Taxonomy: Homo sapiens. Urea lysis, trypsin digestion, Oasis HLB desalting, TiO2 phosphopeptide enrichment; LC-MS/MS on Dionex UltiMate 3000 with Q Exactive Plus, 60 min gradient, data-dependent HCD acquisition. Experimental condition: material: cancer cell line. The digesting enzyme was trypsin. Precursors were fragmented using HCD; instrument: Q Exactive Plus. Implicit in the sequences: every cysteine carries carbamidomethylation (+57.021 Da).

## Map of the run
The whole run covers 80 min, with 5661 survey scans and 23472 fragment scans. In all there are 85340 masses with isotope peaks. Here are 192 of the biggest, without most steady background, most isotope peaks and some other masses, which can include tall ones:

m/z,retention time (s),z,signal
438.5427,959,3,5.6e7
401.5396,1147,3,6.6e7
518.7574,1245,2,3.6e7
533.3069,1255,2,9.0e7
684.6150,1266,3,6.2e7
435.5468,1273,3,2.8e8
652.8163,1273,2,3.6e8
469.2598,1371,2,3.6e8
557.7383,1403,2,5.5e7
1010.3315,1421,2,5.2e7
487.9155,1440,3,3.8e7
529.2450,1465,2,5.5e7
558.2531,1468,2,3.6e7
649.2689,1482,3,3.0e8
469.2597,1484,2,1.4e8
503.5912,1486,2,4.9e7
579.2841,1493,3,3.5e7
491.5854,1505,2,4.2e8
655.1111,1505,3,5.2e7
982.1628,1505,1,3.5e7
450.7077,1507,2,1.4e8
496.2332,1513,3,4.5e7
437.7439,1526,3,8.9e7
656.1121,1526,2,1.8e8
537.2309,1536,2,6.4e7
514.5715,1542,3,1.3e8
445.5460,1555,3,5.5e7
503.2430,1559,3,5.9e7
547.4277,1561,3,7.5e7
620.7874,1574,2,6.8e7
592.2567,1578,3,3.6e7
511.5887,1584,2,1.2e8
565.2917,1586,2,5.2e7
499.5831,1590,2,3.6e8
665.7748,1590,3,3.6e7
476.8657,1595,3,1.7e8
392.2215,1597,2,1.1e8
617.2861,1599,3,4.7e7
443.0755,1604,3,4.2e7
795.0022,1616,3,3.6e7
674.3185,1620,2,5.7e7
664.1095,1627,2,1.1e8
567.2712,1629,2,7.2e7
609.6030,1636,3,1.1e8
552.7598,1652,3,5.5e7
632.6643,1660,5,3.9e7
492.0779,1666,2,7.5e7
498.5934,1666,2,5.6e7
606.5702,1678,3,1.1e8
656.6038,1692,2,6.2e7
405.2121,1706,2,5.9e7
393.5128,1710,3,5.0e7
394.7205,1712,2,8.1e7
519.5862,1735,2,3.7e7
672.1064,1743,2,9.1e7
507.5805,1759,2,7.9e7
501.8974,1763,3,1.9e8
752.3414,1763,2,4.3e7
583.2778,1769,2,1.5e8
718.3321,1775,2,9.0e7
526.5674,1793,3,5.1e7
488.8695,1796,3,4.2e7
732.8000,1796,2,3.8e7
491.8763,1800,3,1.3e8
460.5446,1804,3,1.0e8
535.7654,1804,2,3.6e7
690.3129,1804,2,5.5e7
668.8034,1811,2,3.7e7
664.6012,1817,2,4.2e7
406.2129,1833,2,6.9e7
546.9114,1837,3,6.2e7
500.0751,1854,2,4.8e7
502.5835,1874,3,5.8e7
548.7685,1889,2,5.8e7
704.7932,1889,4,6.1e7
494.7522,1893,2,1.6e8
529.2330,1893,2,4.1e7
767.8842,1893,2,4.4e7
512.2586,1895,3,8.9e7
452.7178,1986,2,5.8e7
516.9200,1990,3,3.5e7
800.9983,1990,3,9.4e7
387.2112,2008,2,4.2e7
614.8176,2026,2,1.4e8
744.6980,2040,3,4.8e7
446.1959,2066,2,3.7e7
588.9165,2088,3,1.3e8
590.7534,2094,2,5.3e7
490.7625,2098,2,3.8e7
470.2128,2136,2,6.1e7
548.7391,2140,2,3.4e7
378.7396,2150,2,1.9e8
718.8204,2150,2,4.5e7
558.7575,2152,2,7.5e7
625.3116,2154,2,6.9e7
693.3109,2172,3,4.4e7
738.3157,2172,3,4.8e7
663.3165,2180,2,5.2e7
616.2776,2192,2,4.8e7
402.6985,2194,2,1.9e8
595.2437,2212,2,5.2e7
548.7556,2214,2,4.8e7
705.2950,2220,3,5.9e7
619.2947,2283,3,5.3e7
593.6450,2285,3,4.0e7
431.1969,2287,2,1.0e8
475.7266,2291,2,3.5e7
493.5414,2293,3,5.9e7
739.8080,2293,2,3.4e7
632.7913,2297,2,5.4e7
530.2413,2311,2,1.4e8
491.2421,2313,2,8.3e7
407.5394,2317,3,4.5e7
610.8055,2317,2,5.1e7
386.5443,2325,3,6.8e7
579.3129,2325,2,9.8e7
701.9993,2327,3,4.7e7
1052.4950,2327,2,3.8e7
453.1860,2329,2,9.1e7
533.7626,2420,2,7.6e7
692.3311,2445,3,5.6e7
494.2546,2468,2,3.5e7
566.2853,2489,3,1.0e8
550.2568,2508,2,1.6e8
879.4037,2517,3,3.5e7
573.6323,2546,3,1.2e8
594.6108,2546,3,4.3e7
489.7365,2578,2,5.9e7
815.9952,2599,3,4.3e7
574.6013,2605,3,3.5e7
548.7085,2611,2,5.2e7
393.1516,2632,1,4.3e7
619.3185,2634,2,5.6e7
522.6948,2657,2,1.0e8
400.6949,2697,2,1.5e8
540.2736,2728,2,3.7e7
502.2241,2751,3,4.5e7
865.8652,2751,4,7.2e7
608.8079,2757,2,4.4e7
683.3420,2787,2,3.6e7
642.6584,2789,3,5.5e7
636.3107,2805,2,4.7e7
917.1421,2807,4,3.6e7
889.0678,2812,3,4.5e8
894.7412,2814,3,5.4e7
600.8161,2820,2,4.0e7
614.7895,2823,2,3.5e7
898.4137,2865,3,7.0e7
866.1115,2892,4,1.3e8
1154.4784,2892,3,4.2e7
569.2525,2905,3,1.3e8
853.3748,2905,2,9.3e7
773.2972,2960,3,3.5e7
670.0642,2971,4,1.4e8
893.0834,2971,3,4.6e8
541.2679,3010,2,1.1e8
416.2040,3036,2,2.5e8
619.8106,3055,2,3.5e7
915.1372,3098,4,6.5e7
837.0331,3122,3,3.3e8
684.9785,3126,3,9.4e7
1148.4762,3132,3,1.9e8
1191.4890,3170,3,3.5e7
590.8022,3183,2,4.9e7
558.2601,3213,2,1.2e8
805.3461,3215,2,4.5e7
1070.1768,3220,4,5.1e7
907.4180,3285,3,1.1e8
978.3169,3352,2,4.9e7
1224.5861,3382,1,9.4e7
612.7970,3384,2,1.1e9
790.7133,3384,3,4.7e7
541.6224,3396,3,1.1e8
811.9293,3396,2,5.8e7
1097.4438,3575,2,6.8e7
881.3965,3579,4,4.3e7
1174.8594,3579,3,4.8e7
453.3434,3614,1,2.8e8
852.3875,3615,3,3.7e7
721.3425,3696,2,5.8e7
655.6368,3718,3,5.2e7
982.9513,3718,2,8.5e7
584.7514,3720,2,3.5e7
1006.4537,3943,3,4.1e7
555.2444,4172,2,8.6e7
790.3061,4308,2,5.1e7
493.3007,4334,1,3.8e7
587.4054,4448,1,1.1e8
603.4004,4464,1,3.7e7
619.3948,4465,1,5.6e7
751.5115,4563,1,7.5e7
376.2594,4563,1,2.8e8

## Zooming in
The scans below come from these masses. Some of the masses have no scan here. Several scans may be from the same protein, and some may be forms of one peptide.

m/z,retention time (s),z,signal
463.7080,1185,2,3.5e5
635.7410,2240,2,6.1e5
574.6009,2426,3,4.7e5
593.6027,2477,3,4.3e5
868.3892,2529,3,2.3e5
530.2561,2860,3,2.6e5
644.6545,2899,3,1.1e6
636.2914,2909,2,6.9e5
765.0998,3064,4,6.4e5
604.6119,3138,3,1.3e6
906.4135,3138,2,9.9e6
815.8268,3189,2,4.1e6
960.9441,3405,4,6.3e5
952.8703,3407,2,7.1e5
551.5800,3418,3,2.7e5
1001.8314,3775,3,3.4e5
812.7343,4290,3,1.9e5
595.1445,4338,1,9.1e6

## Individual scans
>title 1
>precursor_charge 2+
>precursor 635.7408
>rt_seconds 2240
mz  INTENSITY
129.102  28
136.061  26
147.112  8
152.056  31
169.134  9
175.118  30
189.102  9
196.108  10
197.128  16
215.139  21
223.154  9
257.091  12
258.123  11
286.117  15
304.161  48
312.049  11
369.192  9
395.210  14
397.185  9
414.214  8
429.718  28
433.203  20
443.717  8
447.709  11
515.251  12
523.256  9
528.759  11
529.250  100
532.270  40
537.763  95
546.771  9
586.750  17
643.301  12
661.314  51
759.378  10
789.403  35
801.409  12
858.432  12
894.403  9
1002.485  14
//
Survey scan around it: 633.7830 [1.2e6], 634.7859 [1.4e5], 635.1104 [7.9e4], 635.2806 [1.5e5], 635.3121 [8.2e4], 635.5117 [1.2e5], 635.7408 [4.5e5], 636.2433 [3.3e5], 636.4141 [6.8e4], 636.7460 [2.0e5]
Fragment annotation: y1 +R 175.118; y2 +E 304.161; y3 +E 433.203; y4 +V 532.270; y5 +E 661.314; y6 +K 789.403; y6^2+ 395.210; y4-NH3^2+ 258.123; y5-H2O 643.301; y7-H3PO4 858.432; y7-H3PO4^2+ 429.718; parent-H3PO4^2+ 586.750
First choice: S[Phospho]FS[Phospho]KEVEER (99%)

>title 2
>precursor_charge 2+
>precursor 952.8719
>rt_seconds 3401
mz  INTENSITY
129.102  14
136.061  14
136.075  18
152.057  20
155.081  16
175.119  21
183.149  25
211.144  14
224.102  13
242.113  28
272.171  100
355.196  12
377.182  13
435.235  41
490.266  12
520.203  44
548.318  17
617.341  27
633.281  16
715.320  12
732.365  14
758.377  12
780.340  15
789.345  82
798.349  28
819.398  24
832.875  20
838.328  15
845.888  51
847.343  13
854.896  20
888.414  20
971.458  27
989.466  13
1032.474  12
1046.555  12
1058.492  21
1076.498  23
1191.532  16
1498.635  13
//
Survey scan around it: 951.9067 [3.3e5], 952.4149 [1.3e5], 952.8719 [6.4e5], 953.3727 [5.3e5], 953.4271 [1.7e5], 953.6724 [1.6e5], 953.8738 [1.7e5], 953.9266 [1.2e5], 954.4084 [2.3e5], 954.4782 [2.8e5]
Fragment annotation: y1 +R 175.119; y2 +P 272.171; y3 +Y 435.235; y4 +L 548.318; y5 +S[Phospho] 715.320; b2 +LP 211.144; b4 +GS 355.196; b6 +YD 633.281; y5-H3PO4 617.341; y6-H3PO4 732.365; y7-H3PO4 819.398; y15-H3PO4^2+ 847.343; a2 183.149; internal PGS-H2O 224.102; internal PGS 242.113; internal PGSYD 520.203; imm Y 136.075
First choice: LPGSYDS[Phospho]TSSDS[Phospho]LYPR (70%); else LPGSYDSTS[Phospho]SDS[Phospho]LYPR (10%); else LPGSY[Phospho]DSTSSDS[Phospho]LYPR (10%); else LPGSYDST[Phospho]SSDS[Phospho]LYPR (5%)
The doubt is over which residue is modified.

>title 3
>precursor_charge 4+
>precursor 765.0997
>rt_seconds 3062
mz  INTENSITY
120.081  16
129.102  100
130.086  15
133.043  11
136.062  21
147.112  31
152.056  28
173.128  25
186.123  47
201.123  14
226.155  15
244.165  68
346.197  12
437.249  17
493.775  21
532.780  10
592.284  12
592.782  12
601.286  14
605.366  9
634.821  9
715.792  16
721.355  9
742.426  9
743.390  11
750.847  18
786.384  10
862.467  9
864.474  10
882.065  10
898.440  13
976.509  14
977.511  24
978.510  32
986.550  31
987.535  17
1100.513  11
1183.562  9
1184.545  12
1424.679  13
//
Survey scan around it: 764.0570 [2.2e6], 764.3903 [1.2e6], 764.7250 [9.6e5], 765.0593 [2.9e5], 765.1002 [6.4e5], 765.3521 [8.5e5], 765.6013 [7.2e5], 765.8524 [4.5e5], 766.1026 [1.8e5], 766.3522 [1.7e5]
Fragment annotation: y1 +K 147.112; y2 +P 244.165; y5 +FTL 605.366; y6 +H 742.426; y8 +PF 986.550; y8^2+ 493.775; b7^2+ 346.197; b10 +ASQ 977.511; b11^2+ +S 532.780; b14^2+ +FCE 750.847; y1-H2O 129.102; y1-NH3 130.086; y2-H2O 226.155; internal PFHFTL 743.390; imm F 120.081; imm C(cam) 133.043
First choice: LGKPSAHASQSFCESSSET[Phospho]PFHFTLPK (45%); else LGKPSAHASQSFCESSS[Phospho]ETPFHFTLPK (20%); else LGKPSAHASQSFCESS[Phospho]SETPFHFTLPK (15%); else LGKPSAHASQSFCES[Phospho]SSETPFHFTLPK (10%)
The doubt is over which residue is modified.

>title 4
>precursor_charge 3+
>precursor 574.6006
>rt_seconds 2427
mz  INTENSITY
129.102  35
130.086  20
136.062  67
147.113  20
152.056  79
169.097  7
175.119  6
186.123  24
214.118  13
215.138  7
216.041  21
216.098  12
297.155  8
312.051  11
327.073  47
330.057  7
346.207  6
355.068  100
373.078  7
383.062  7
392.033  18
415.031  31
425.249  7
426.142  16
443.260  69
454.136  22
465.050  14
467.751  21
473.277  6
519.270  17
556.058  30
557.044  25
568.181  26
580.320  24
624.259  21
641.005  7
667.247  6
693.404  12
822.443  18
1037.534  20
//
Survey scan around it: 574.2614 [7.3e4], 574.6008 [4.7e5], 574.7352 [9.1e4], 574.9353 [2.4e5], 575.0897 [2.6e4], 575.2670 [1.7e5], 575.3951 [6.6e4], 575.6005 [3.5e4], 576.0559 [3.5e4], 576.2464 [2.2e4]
Fragment annotation: y1 +K 147.113; y4 +GAA 346.207; y5 +P 443.260; y6 +H 580.320; y7 +L 693.404; y8 +E 822.443; y10 +SQ 1037.534; y10^2+ 519.270; b2 +EY[Phospho] 373.078; y1-H2O 129.102; y1-NH3 130.086; b2-H2O 355.068; b3-H2O 454.136; b4-H2O 568.181; b5-H2O 667.247; internal VN-CO 186.123; internal VN 214.118; internal SQ 216.098; internal PGAA 297.155; imm Y(ph) 216.041
First choice: EY[Phospho]VNVSQELHPGAAK (99%)

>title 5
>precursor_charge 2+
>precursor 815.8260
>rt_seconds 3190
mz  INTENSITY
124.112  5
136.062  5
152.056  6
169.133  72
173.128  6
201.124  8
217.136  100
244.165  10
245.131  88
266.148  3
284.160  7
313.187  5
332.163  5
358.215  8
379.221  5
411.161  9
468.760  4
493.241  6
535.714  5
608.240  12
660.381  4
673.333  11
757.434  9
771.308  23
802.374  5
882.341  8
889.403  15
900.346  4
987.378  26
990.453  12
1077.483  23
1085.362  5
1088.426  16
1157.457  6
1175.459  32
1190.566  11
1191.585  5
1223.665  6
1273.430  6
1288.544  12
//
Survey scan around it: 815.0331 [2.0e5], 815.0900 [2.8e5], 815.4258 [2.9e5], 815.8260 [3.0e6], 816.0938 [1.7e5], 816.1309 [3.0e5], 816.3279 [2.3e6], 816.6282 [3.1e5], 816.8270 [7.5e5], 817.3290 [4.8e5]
Fragment annotation: y2 +PK 244.165; y3 +S[Phospho] 411.161; y8 1085.362; y10 +ST 1273.430; b2 +LM 245.131; b3 +L 358.215; y3-H3PO4 313.187; y5-H3PO4 608.240; y6-H3PO4 771.308; y7-H3PO4 900.346; y8-H3PO4 987.378; y9-H3PO4 1088.426; y10-H3PO4 1175.459; y11-H3PO4 1288.544; a2 217.136; internal LS-CO 173.128; internal LS 201.124; internal MLS 332.163
First choice: LMLSTSEYS[Phospho]QS[Phospho]PK (95%)

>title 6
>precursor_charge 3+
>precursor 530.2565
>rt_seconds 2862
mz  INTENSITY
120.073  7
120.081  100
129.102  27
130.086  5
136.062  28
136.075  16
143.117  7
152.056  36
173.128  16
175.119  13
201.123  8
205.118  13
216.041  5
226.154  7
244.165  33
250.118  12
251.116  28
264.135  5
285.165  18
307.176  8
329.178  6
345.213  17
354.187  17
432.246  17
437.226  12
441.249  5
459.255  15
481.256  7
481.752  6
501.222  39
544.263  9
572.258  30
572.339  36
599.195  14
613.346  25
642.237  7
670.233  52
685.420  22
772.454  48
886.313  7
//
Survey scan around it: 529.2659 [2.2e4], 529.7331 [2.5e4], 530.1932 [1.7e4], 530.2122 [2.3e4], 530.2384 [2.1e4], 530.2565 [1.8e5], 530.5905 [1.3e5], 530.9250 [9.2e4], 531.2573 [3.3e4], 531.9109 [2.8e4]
Fragment annotation: y2 +PK 244.165; y3 +T 345.213; y4 +N 459.255; y5 +L 572.339; y6 +I 685.420; y7 +S 772.454; b2 +RQ 285.165; b4 +S[Phospho]M[Oxidation] 599.195; b5 +A 670.233; y1-H2O 129.102; y1-NH3 130.086; y2-H2O 226.154; y4-H2O 441.249; b3-H3PO4 354.187; b4-H3PO4 501.222; b4-H3PO4^2+ 251.116; b5-H3PO4 572.258; b7-H2O 886.313; a5 642.237; internal SI-CO 173.128; internal SI 201.123; internal LNT 329.178; imm F 120.081
First choice: RQS[Phospho]M[Oxidation]AFSILNTPK (99%)

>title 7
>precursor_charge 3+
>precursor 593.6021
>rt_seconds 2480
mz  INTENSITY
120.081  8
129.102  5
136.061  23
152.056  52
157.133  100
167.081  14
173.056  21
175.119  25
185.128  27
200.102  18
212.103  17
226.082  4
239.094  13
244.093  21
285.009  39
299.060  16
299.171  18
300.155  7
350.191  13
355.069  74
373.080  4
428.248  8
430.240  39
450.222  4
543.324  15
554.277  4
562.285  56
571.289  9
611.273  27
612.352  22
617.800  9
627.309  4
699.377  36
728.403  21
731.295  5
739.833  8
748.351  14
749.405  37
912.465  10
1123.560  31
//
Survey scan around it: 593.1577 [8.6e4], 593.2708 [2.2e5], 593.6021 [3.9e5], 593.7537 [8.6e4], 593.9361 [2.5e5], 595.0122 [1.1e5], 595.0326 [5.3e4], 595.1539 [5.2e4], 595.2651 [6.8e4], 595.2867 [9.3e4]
Fragment annotation: y1 +R 175.119; y4 +PSA 430.240; y5 +L 543.324; y10^2+ 611.273; b2 +AL 185.128; b3 +N[Deamidated] 300.155; y6-H3PO4 612.352; y7-H3PO4 749.405; y8-H3PO4 912.465; y10-H3PO4 1123.560; y10-H3PO4^2+ 562.285; y14-H3PO4^2+ 748.351; a2 157.133; internal N[Deamidated]G 173.056; internal PN 212.103; internal N[Deamidated]GA 244.093
First choice: ALN[Deamidated]GAEPNYHS[Phospho]LPSAR isolated at M+1 (90%)

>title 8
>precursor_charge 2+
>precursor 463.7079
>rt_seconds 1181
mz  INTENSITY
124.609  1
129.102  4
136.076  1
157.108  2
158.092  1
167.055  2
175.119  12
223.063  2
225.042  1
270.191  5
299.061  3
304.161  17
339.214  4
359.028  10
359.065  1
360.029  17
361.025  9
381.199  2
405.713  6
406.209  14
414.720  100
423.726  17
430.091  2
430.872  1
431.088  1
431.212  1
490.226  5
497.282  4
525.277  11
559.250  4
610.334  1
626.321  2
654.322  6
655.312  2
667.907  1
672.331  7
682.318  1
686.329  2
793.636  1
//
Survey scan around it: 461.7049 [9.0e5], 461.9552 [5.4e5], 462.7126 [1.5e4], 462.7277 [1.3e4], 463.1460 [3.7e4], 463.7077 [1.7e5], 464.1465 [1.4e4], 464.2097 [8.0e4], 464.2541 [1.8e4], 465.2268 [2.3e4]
Fragment annotation: y1 +R 175.119; y2 +E 304.161; y4 +GE 490.226; b2 +RL 270.191; y1-H2O 157.108; y1-NH3 158.092; y5-H3PO4 559.250; y6-H3PO4 672.331; b3-H3PO4 339.214; b5-H3PO4 525.277; b6-H3PO4 654.322; parent-H3PO4^2+ 414.720
First choice: RLS[Phospho]GEER (95%)

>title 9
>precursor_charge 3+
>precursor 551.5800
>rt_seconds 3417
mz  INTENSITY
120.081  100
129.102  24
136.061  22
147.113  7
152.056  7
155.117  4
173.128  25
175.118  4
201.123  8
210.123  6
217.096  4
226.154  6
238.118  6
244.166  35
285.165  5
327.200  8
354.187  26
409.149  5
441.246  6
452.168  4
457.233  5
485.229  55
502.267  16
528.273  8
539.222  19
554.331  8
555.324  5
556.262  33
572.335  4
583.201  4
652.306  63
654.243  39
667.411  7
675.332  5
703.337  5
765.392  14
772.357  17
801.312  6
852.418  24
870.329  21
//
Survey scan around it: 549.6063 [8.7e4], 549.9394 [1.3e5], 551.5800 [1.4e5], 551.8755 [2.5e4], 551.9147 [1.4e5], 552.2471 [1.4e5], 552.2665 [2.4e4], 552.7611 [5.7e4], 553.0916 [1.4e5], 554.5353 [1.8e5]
Fragment annotation: y1 +K 147.113; y2 +P 244.166; y4 +NT[Phospho] 539.222; y5 +L 652.306; y6 +I 765.392; y7 +S 852.418; b2 +RQ 285.165; b3 +S[Phospho] 452.168; b4 +M 583.201; b5 +A 654.243; b6 +F 801.312; y1-H2O 129.102; y2-H2O 226.154; y3-H3PO4 327.200; y4-H3PO4 441.246; y5-H3PO4 554.331; y6-H3PO4 667.411; b3-H3PO4 354.187; b4-H3PO4 485.229; b5-H3PO4 556.262; b6-H3PO4 703.337; b7-H2O 870.329; internal SI-CO 173.128; internal SI 201.123; internal LNT[Phospho] 409.149; imm F 120.081
First choice: RQS[Phospho]MAFSILNT[Phospho]PK (99%)

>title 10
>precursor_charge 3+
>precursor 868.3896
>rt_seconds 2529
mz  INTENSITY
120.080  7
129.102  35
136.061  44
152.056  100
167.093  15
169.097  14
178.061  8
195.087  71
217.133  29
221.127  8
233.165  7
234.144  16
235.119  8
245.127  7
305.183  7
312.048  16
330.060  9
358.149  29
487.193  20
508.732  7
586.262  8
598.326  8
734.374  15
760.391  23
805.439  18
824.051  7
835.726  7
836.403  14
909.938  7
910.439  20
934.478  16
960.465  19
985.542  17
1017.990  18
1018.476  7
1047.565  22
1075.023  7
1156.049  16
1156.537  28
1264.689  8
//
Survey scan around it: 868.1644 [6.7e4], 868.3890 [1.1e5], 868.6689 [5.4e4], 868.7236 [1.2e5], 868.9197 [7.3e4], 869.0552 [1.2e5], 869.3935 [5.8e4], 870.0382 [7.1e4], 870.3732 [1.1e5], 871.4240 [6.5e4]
Fragment annotation: y2 +SK 234.144; y3 +A 305.183; y9 805.439; y10 +Q[Deamidated] 934.478; y11 +L 1047.565; b2 +GH 195.087; b3 +Y 358.149; b4 +E 487.193; b5 +V 586.262; y1-H2O 129.102; y19-H3PO4^2+ 909.938; y20-H3PO4^2+ 960.465; y23-H3PO4^2+ 1156.049; a2 167.093; parent-H3PO4^3+ 835.726
First choice: GHYEVTGSDDET[Phospho]GKLQ[Deamidated]GSGVSLASK (90%)

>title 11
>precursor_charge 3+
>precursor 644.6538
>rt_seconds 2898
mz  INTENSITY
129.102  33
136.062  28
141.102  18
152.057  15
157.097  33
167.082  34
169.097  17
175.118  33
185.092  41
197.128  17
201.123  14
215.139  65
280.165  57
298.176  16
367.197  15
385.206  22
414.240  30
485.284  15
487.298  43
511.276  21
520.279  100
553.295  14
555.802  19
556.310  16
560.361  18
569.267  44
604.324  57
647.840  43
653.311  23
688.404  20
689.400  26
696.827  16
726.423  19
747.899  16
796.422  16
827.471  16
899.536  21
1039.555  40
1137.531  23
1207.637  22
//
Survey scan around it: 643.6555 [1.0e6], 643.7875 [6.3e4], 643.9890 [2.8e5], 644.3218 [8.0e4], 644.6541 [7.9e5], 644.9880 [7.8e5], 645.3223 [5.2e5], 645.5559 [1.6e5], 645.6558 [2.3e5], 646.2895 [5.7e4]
Fragment annotation: y1 +R 175.118; y4 +PSK 487.298; y10 1137.531; y10^2+ 569.267; y12^2+ +PA 653.311; y13^2+ +S 696.827; y7-H3PO4 726.423; y8-H3PO4 827.471; y8-H3PO4^2+ 414.240; y10-H3PO4 1039.555; y10-H3PO4^2+ 520.279; y11-H3PO4^2+ 555.802; y12-H3PO4 1207.637; y12-H3PO4^2+ 604.324; y13-H3PO4^2+ 647.840; y15-H3PO4^2+ 747.899; y16-H3PO4^2+ 796.422; a2 215.139; internal PA-CO 141.102; internal PS-CO 157.097; internal PS-H2O 167.082; internal PA 169.097; internal PS 185.092; internal SL 201.123; internal LPS-H2O 280.165; internal LPS 298.176; internal PSLS 385.206; internal PSLSPA 553.295
First choice: ELPSLSPAPDTGLS[Phospho]PSKR (99%)

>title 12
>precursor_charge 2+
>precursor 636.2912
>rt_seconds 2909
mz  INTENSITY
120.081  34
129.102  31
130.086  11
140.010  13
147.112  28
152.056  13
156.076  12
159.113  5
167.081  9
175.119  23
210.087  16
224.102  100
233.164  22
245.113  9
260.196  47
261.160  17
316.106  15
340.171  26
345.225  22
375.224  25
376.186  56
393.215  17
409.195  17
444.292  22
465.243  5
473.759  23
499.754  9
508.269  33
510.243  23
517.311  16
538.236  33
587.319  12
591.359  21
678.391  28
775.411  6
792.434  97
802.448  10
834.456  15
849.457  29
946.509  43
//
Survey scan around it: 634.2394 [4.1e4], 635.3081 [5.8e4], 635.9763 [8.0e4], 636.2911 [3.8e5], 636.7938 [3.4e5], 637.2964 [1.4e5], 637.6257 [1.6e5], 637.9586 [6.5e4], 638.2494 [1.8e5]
Fragment annotation: y1 +R 175.119; y3 +GL 345.225; y4 +V 444.292; y5 +F 591.359; y6 +S 678.391; y7 +N 792.434; y8 +G 849.457; y9 +P 946.509; y9^2+ 473.759; y7-NH3 775.411; y9-NH3^2+ 465.243; y10-H3PO4^2+ 508.269; imm F 120.081
First choice: ASS[Phospho]PGNSFVGLR (95%)

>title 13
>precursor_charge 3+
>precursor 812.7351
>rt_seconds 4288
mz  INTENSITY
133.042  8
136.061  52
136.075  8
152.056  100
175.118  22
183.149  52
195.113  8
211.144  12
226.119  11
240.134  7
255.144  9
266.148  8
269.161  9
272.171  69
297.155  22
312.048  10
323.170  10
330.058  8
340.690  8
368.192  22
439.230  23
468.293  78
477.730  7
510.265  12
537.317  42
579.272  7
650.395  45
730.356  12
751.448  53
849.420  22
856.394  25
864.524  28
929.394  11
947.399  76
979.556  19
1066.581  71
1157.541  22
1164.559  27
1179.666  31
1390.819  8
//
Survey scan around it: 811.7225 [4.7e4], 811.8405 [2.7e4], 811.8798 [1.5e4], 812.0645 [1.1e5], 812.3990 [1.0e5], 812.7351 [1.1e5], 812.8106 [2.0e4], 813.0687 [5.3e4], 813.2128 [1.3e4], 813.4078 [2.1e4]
Fragment annotation: y1 +R 175.118; y2 +P 272.171; y4 +PV 468.293; y7 +TLS[Phospho] 849.420; y10 +SDL 1164.559; b3 +GPA 226.119; b4 +A 297.155; b5 +A 368.192; b6 +A 439.230; b7 +A 510.265; b9 +GY 730.356; b11 +GC 947.399; b13 +PL 1157.541; y2-NH3 255.144; y5-H3PO4 537.317; y5-H3PO4^2+ 269.161; y6-H3PO4 650.395; y7-H3PO4 751.448; y8-H3PO4 864.524; y9-H3PO4 979.556; y10-H3PO4 1066.581; y11-H3PO4 1179.666; b11-H2O 929.394; internal PL-CO 183.149; internal PL 211.144; internal PAA 240.134; imm C(cam) 133.042; imm Y 136.075
First choice: GPAAAAAGYGCPLLSDLTLS[Phospho]PVPR isolated at M+2 (99%)

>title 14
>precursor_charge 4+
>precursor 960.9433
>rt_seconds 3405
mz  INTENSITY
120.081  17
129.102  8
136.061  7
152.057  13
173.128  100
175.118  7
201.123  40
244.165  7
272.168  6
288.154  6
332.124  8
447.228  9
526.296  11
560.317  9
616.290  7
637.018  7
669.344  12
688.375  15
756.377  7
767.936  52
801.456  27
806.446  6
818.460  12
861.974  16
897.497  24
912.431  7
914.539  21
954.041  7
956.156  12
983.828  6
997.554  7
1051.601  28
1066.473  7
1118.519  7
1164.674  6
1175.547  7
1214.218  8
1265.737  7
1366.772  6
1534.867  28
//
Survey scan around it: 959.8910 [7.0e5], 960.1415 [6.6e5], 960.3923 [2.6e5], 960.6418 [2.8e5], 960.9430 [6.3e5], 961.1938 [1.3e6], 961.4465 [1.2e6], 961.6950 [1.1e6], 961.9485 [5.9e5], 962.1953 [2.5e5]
Fragment annotation: y1 +R 175.118; y4 +SGQ 447.228; y5 +L 560.317; y6 +Q 688.375; y7 +L 801.456; y8 +L 914.539; y9 +H 1051.601; y9^2+ 526.296; y10 +L 1164.674; y11 +T 1265.737; y12 +T 1366.772; y14 +PA 1534.867; y14^2+ 767.936; y15^2+ +T 818.460; y16^2+ +S 861.974; y17^2+ +A 897.497; y18^2+ +L 954.041; y19^2+ +S 997.554; y27^3+ 956.156; y34^3+ 1214.218; b2 +TV 201.123; b3 +S 288.154; a2 173.128
First choice: TVSSDGCST[Phospho]PSREEGGCSLASTPATTLHLLQLSGQR (45%); else TVSSDGCS[Phospho]TPSREEGGCSLASTPATTLHLLQLSGQR (20%); else TVSSDGCSTPS[Phospho]REEGGCSLASTPATTLHLLQLSGQR (15%); else TVSS[Phospho]DGCSTPSREEGGCSLASTPATTLHLLQLSGQR (15%)
The doubt is over which residue is modified.

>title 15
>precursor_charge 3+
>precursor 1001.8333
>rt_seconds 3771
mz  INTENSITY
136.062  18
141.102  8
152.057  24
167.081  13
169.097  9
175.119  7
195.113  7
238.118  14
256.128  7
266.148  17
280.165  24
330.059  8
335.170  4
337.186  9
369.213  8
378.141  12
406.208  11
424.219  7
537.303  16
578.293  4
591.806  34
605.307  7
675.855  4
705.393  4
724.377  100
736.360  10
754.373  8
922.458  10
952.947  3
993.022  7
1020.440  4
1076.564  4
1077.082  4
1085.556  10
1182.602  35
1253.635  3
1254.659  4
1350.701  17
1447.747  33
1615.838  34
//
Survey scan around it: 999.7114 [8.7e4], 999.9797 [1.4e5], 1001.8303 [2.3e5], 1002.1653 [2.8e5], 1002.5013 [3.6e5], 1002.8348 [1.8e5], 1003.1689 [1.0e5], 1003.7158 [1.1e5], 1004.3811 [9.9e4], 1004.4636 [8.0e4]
Fragment annotation: y1 +R 175.119; y5 605.307; y9 1085.556; y10 +P 1182.602; y10^2+ 591.806; y11 +A 1253.635; y12 +P 1350.701; y12^2+ 675.855; y13 +P 1447.747; y13^2+ 724.377; y15 +PA 1615.838; y21^2+ 1076.564; b3 +S[Phospho]PL 378.141; b11 1020.440; b2-H3PO4 167.081; b3-H3PO4 280.165; b4-H3PO4 337.186; b5-H3PO4 424.219; b9-H3PO4 754.373; b11-H3PO4 922.458; internal AP-CO 141.102; internal AP 169.097; internal PP 195.113; internal SAP-H2O 238.118; internal SAP 256.128; internal PAP 266.148; internal PSAL 369.213; internal PAPSAL 537.303
First choice: S[Phospho]PLGSTASAPAPSALPAPPAPPVFHGMLER (90%)

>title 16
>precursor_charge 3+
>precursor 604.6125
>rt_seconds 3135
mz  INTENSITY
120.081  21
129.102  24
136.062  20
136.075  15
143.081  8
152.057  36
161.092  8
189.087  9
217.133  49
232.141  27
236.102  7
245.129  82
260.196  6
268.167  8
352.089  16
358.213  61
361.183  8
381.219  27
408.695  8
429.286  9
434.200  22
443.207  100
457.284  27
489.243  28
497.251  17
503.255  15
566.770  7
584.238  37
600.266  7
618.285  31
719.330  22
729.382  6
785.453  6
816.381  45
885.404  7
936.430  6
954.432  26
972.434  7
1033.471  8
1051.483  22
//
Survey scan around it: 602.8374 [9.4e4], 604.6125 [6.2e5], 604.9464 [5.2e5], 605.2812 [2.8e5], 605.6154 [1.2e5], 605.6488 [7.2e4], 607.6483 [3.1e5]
Fragment annotation: y2 +GR 232.141; y3 +E 361.183; y4 +Q 489.243; y4^2+ 245.129; y5 +E 618.285; y6 +T 719.330; y7 +P 816.381; y7^2+ 408.695; y10^2+ +PSS[Phospho] 584.238; b2 +ST 189.087; y5-H2O 600.266; y8-H3PO4 885.404; y8-H3PO4^2+ 443.207; y9-H3PO4 972.434; a2 161.092; internal PSS[Phospho] 352.089; internal PFI 358.213; internal PFIV 457.284; imm F 120.081
First choice: STPFIVPSS[Phospho]PTEQEGR (95%)

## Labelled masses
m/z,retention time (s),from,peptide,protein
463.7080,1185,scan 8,RLS[Phospho]GEER,MPHOSPH8
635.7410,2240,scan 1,S[Phospho]FS[Phospho]KEVEER,EIF4G1
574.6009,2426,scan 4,EY[Phospho]VNVSQELHPGAAK,LAT
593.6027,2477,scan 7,ALN[Deamidated]GAEPNYHS[Phospho]LPSAR isolated at M+1,LAMTOR1
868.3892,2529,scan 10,GHYEVTGSDDET[Phospho]GKLQ[Deamidated]GSGVSLASK,AHNAK
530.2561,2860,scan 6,RQS[Phospho]M[Oxidation]AFSILNTPK,NUMA1
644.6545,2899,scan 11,ELPSLSPAPDTGLS[Phospho]PSKR,PI4KB
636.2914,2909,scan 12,ASS[Phospho]PGNSFVGLR,TP53BP1
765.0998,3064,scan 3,LGKPSAHASQSFCESSSET[Phospho]PFHFTLPK (site uncertain),TP53BP1
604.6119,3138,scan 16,STPFIVPSS[Phospho]PTEQEGR,TP53BP1
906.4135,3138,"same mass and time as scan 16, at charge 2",STPFIVPSS[Phospho]PTEQEGR,TP53BP1
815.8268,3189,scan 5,LMLSTSEYS[Phospho]QS[Phospho]PK,TP53BP1
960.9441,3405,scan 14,TVSSDGCST[Phospho]PSREEGGCSLASTPATTLHLLQLSGQR (site uncertain),TP53BP1
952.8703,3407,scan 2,LPGSYDS[Phospho]TSSDS[Phospho]LYPR (site uncertain),LAT
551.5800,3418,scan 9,RQS[Phospho]MAFSILNT[Phospho]PK,NUMA1
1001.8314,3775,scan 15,S[Phospho]PLGSTASAPAPSALPAPPAPPVFHGMLER,SETDB1
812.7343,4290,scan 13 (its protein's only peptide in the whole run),GPAAAAAGYGCPLLSDLTLS[Phospho]PVPR isolated at M+2,AHDC1 (rests on one peptide)
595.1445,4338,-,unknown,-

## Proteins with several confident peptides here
- Scans 2 and 4: 2 peptides of Linker for activation of T-cells family member 1 (LAT, O43561). These scans cover residues 32-47 and 219-233 of its 262 residues.
- Scans 3, 5, 12, 14 and 16: 5 peptides of TP53-binding protein 1 (TP53BP1, Q12888). These scans cover residues 313-348, 372-387, 515-527, 884-910 and 1479-1490 of its 1972 residues.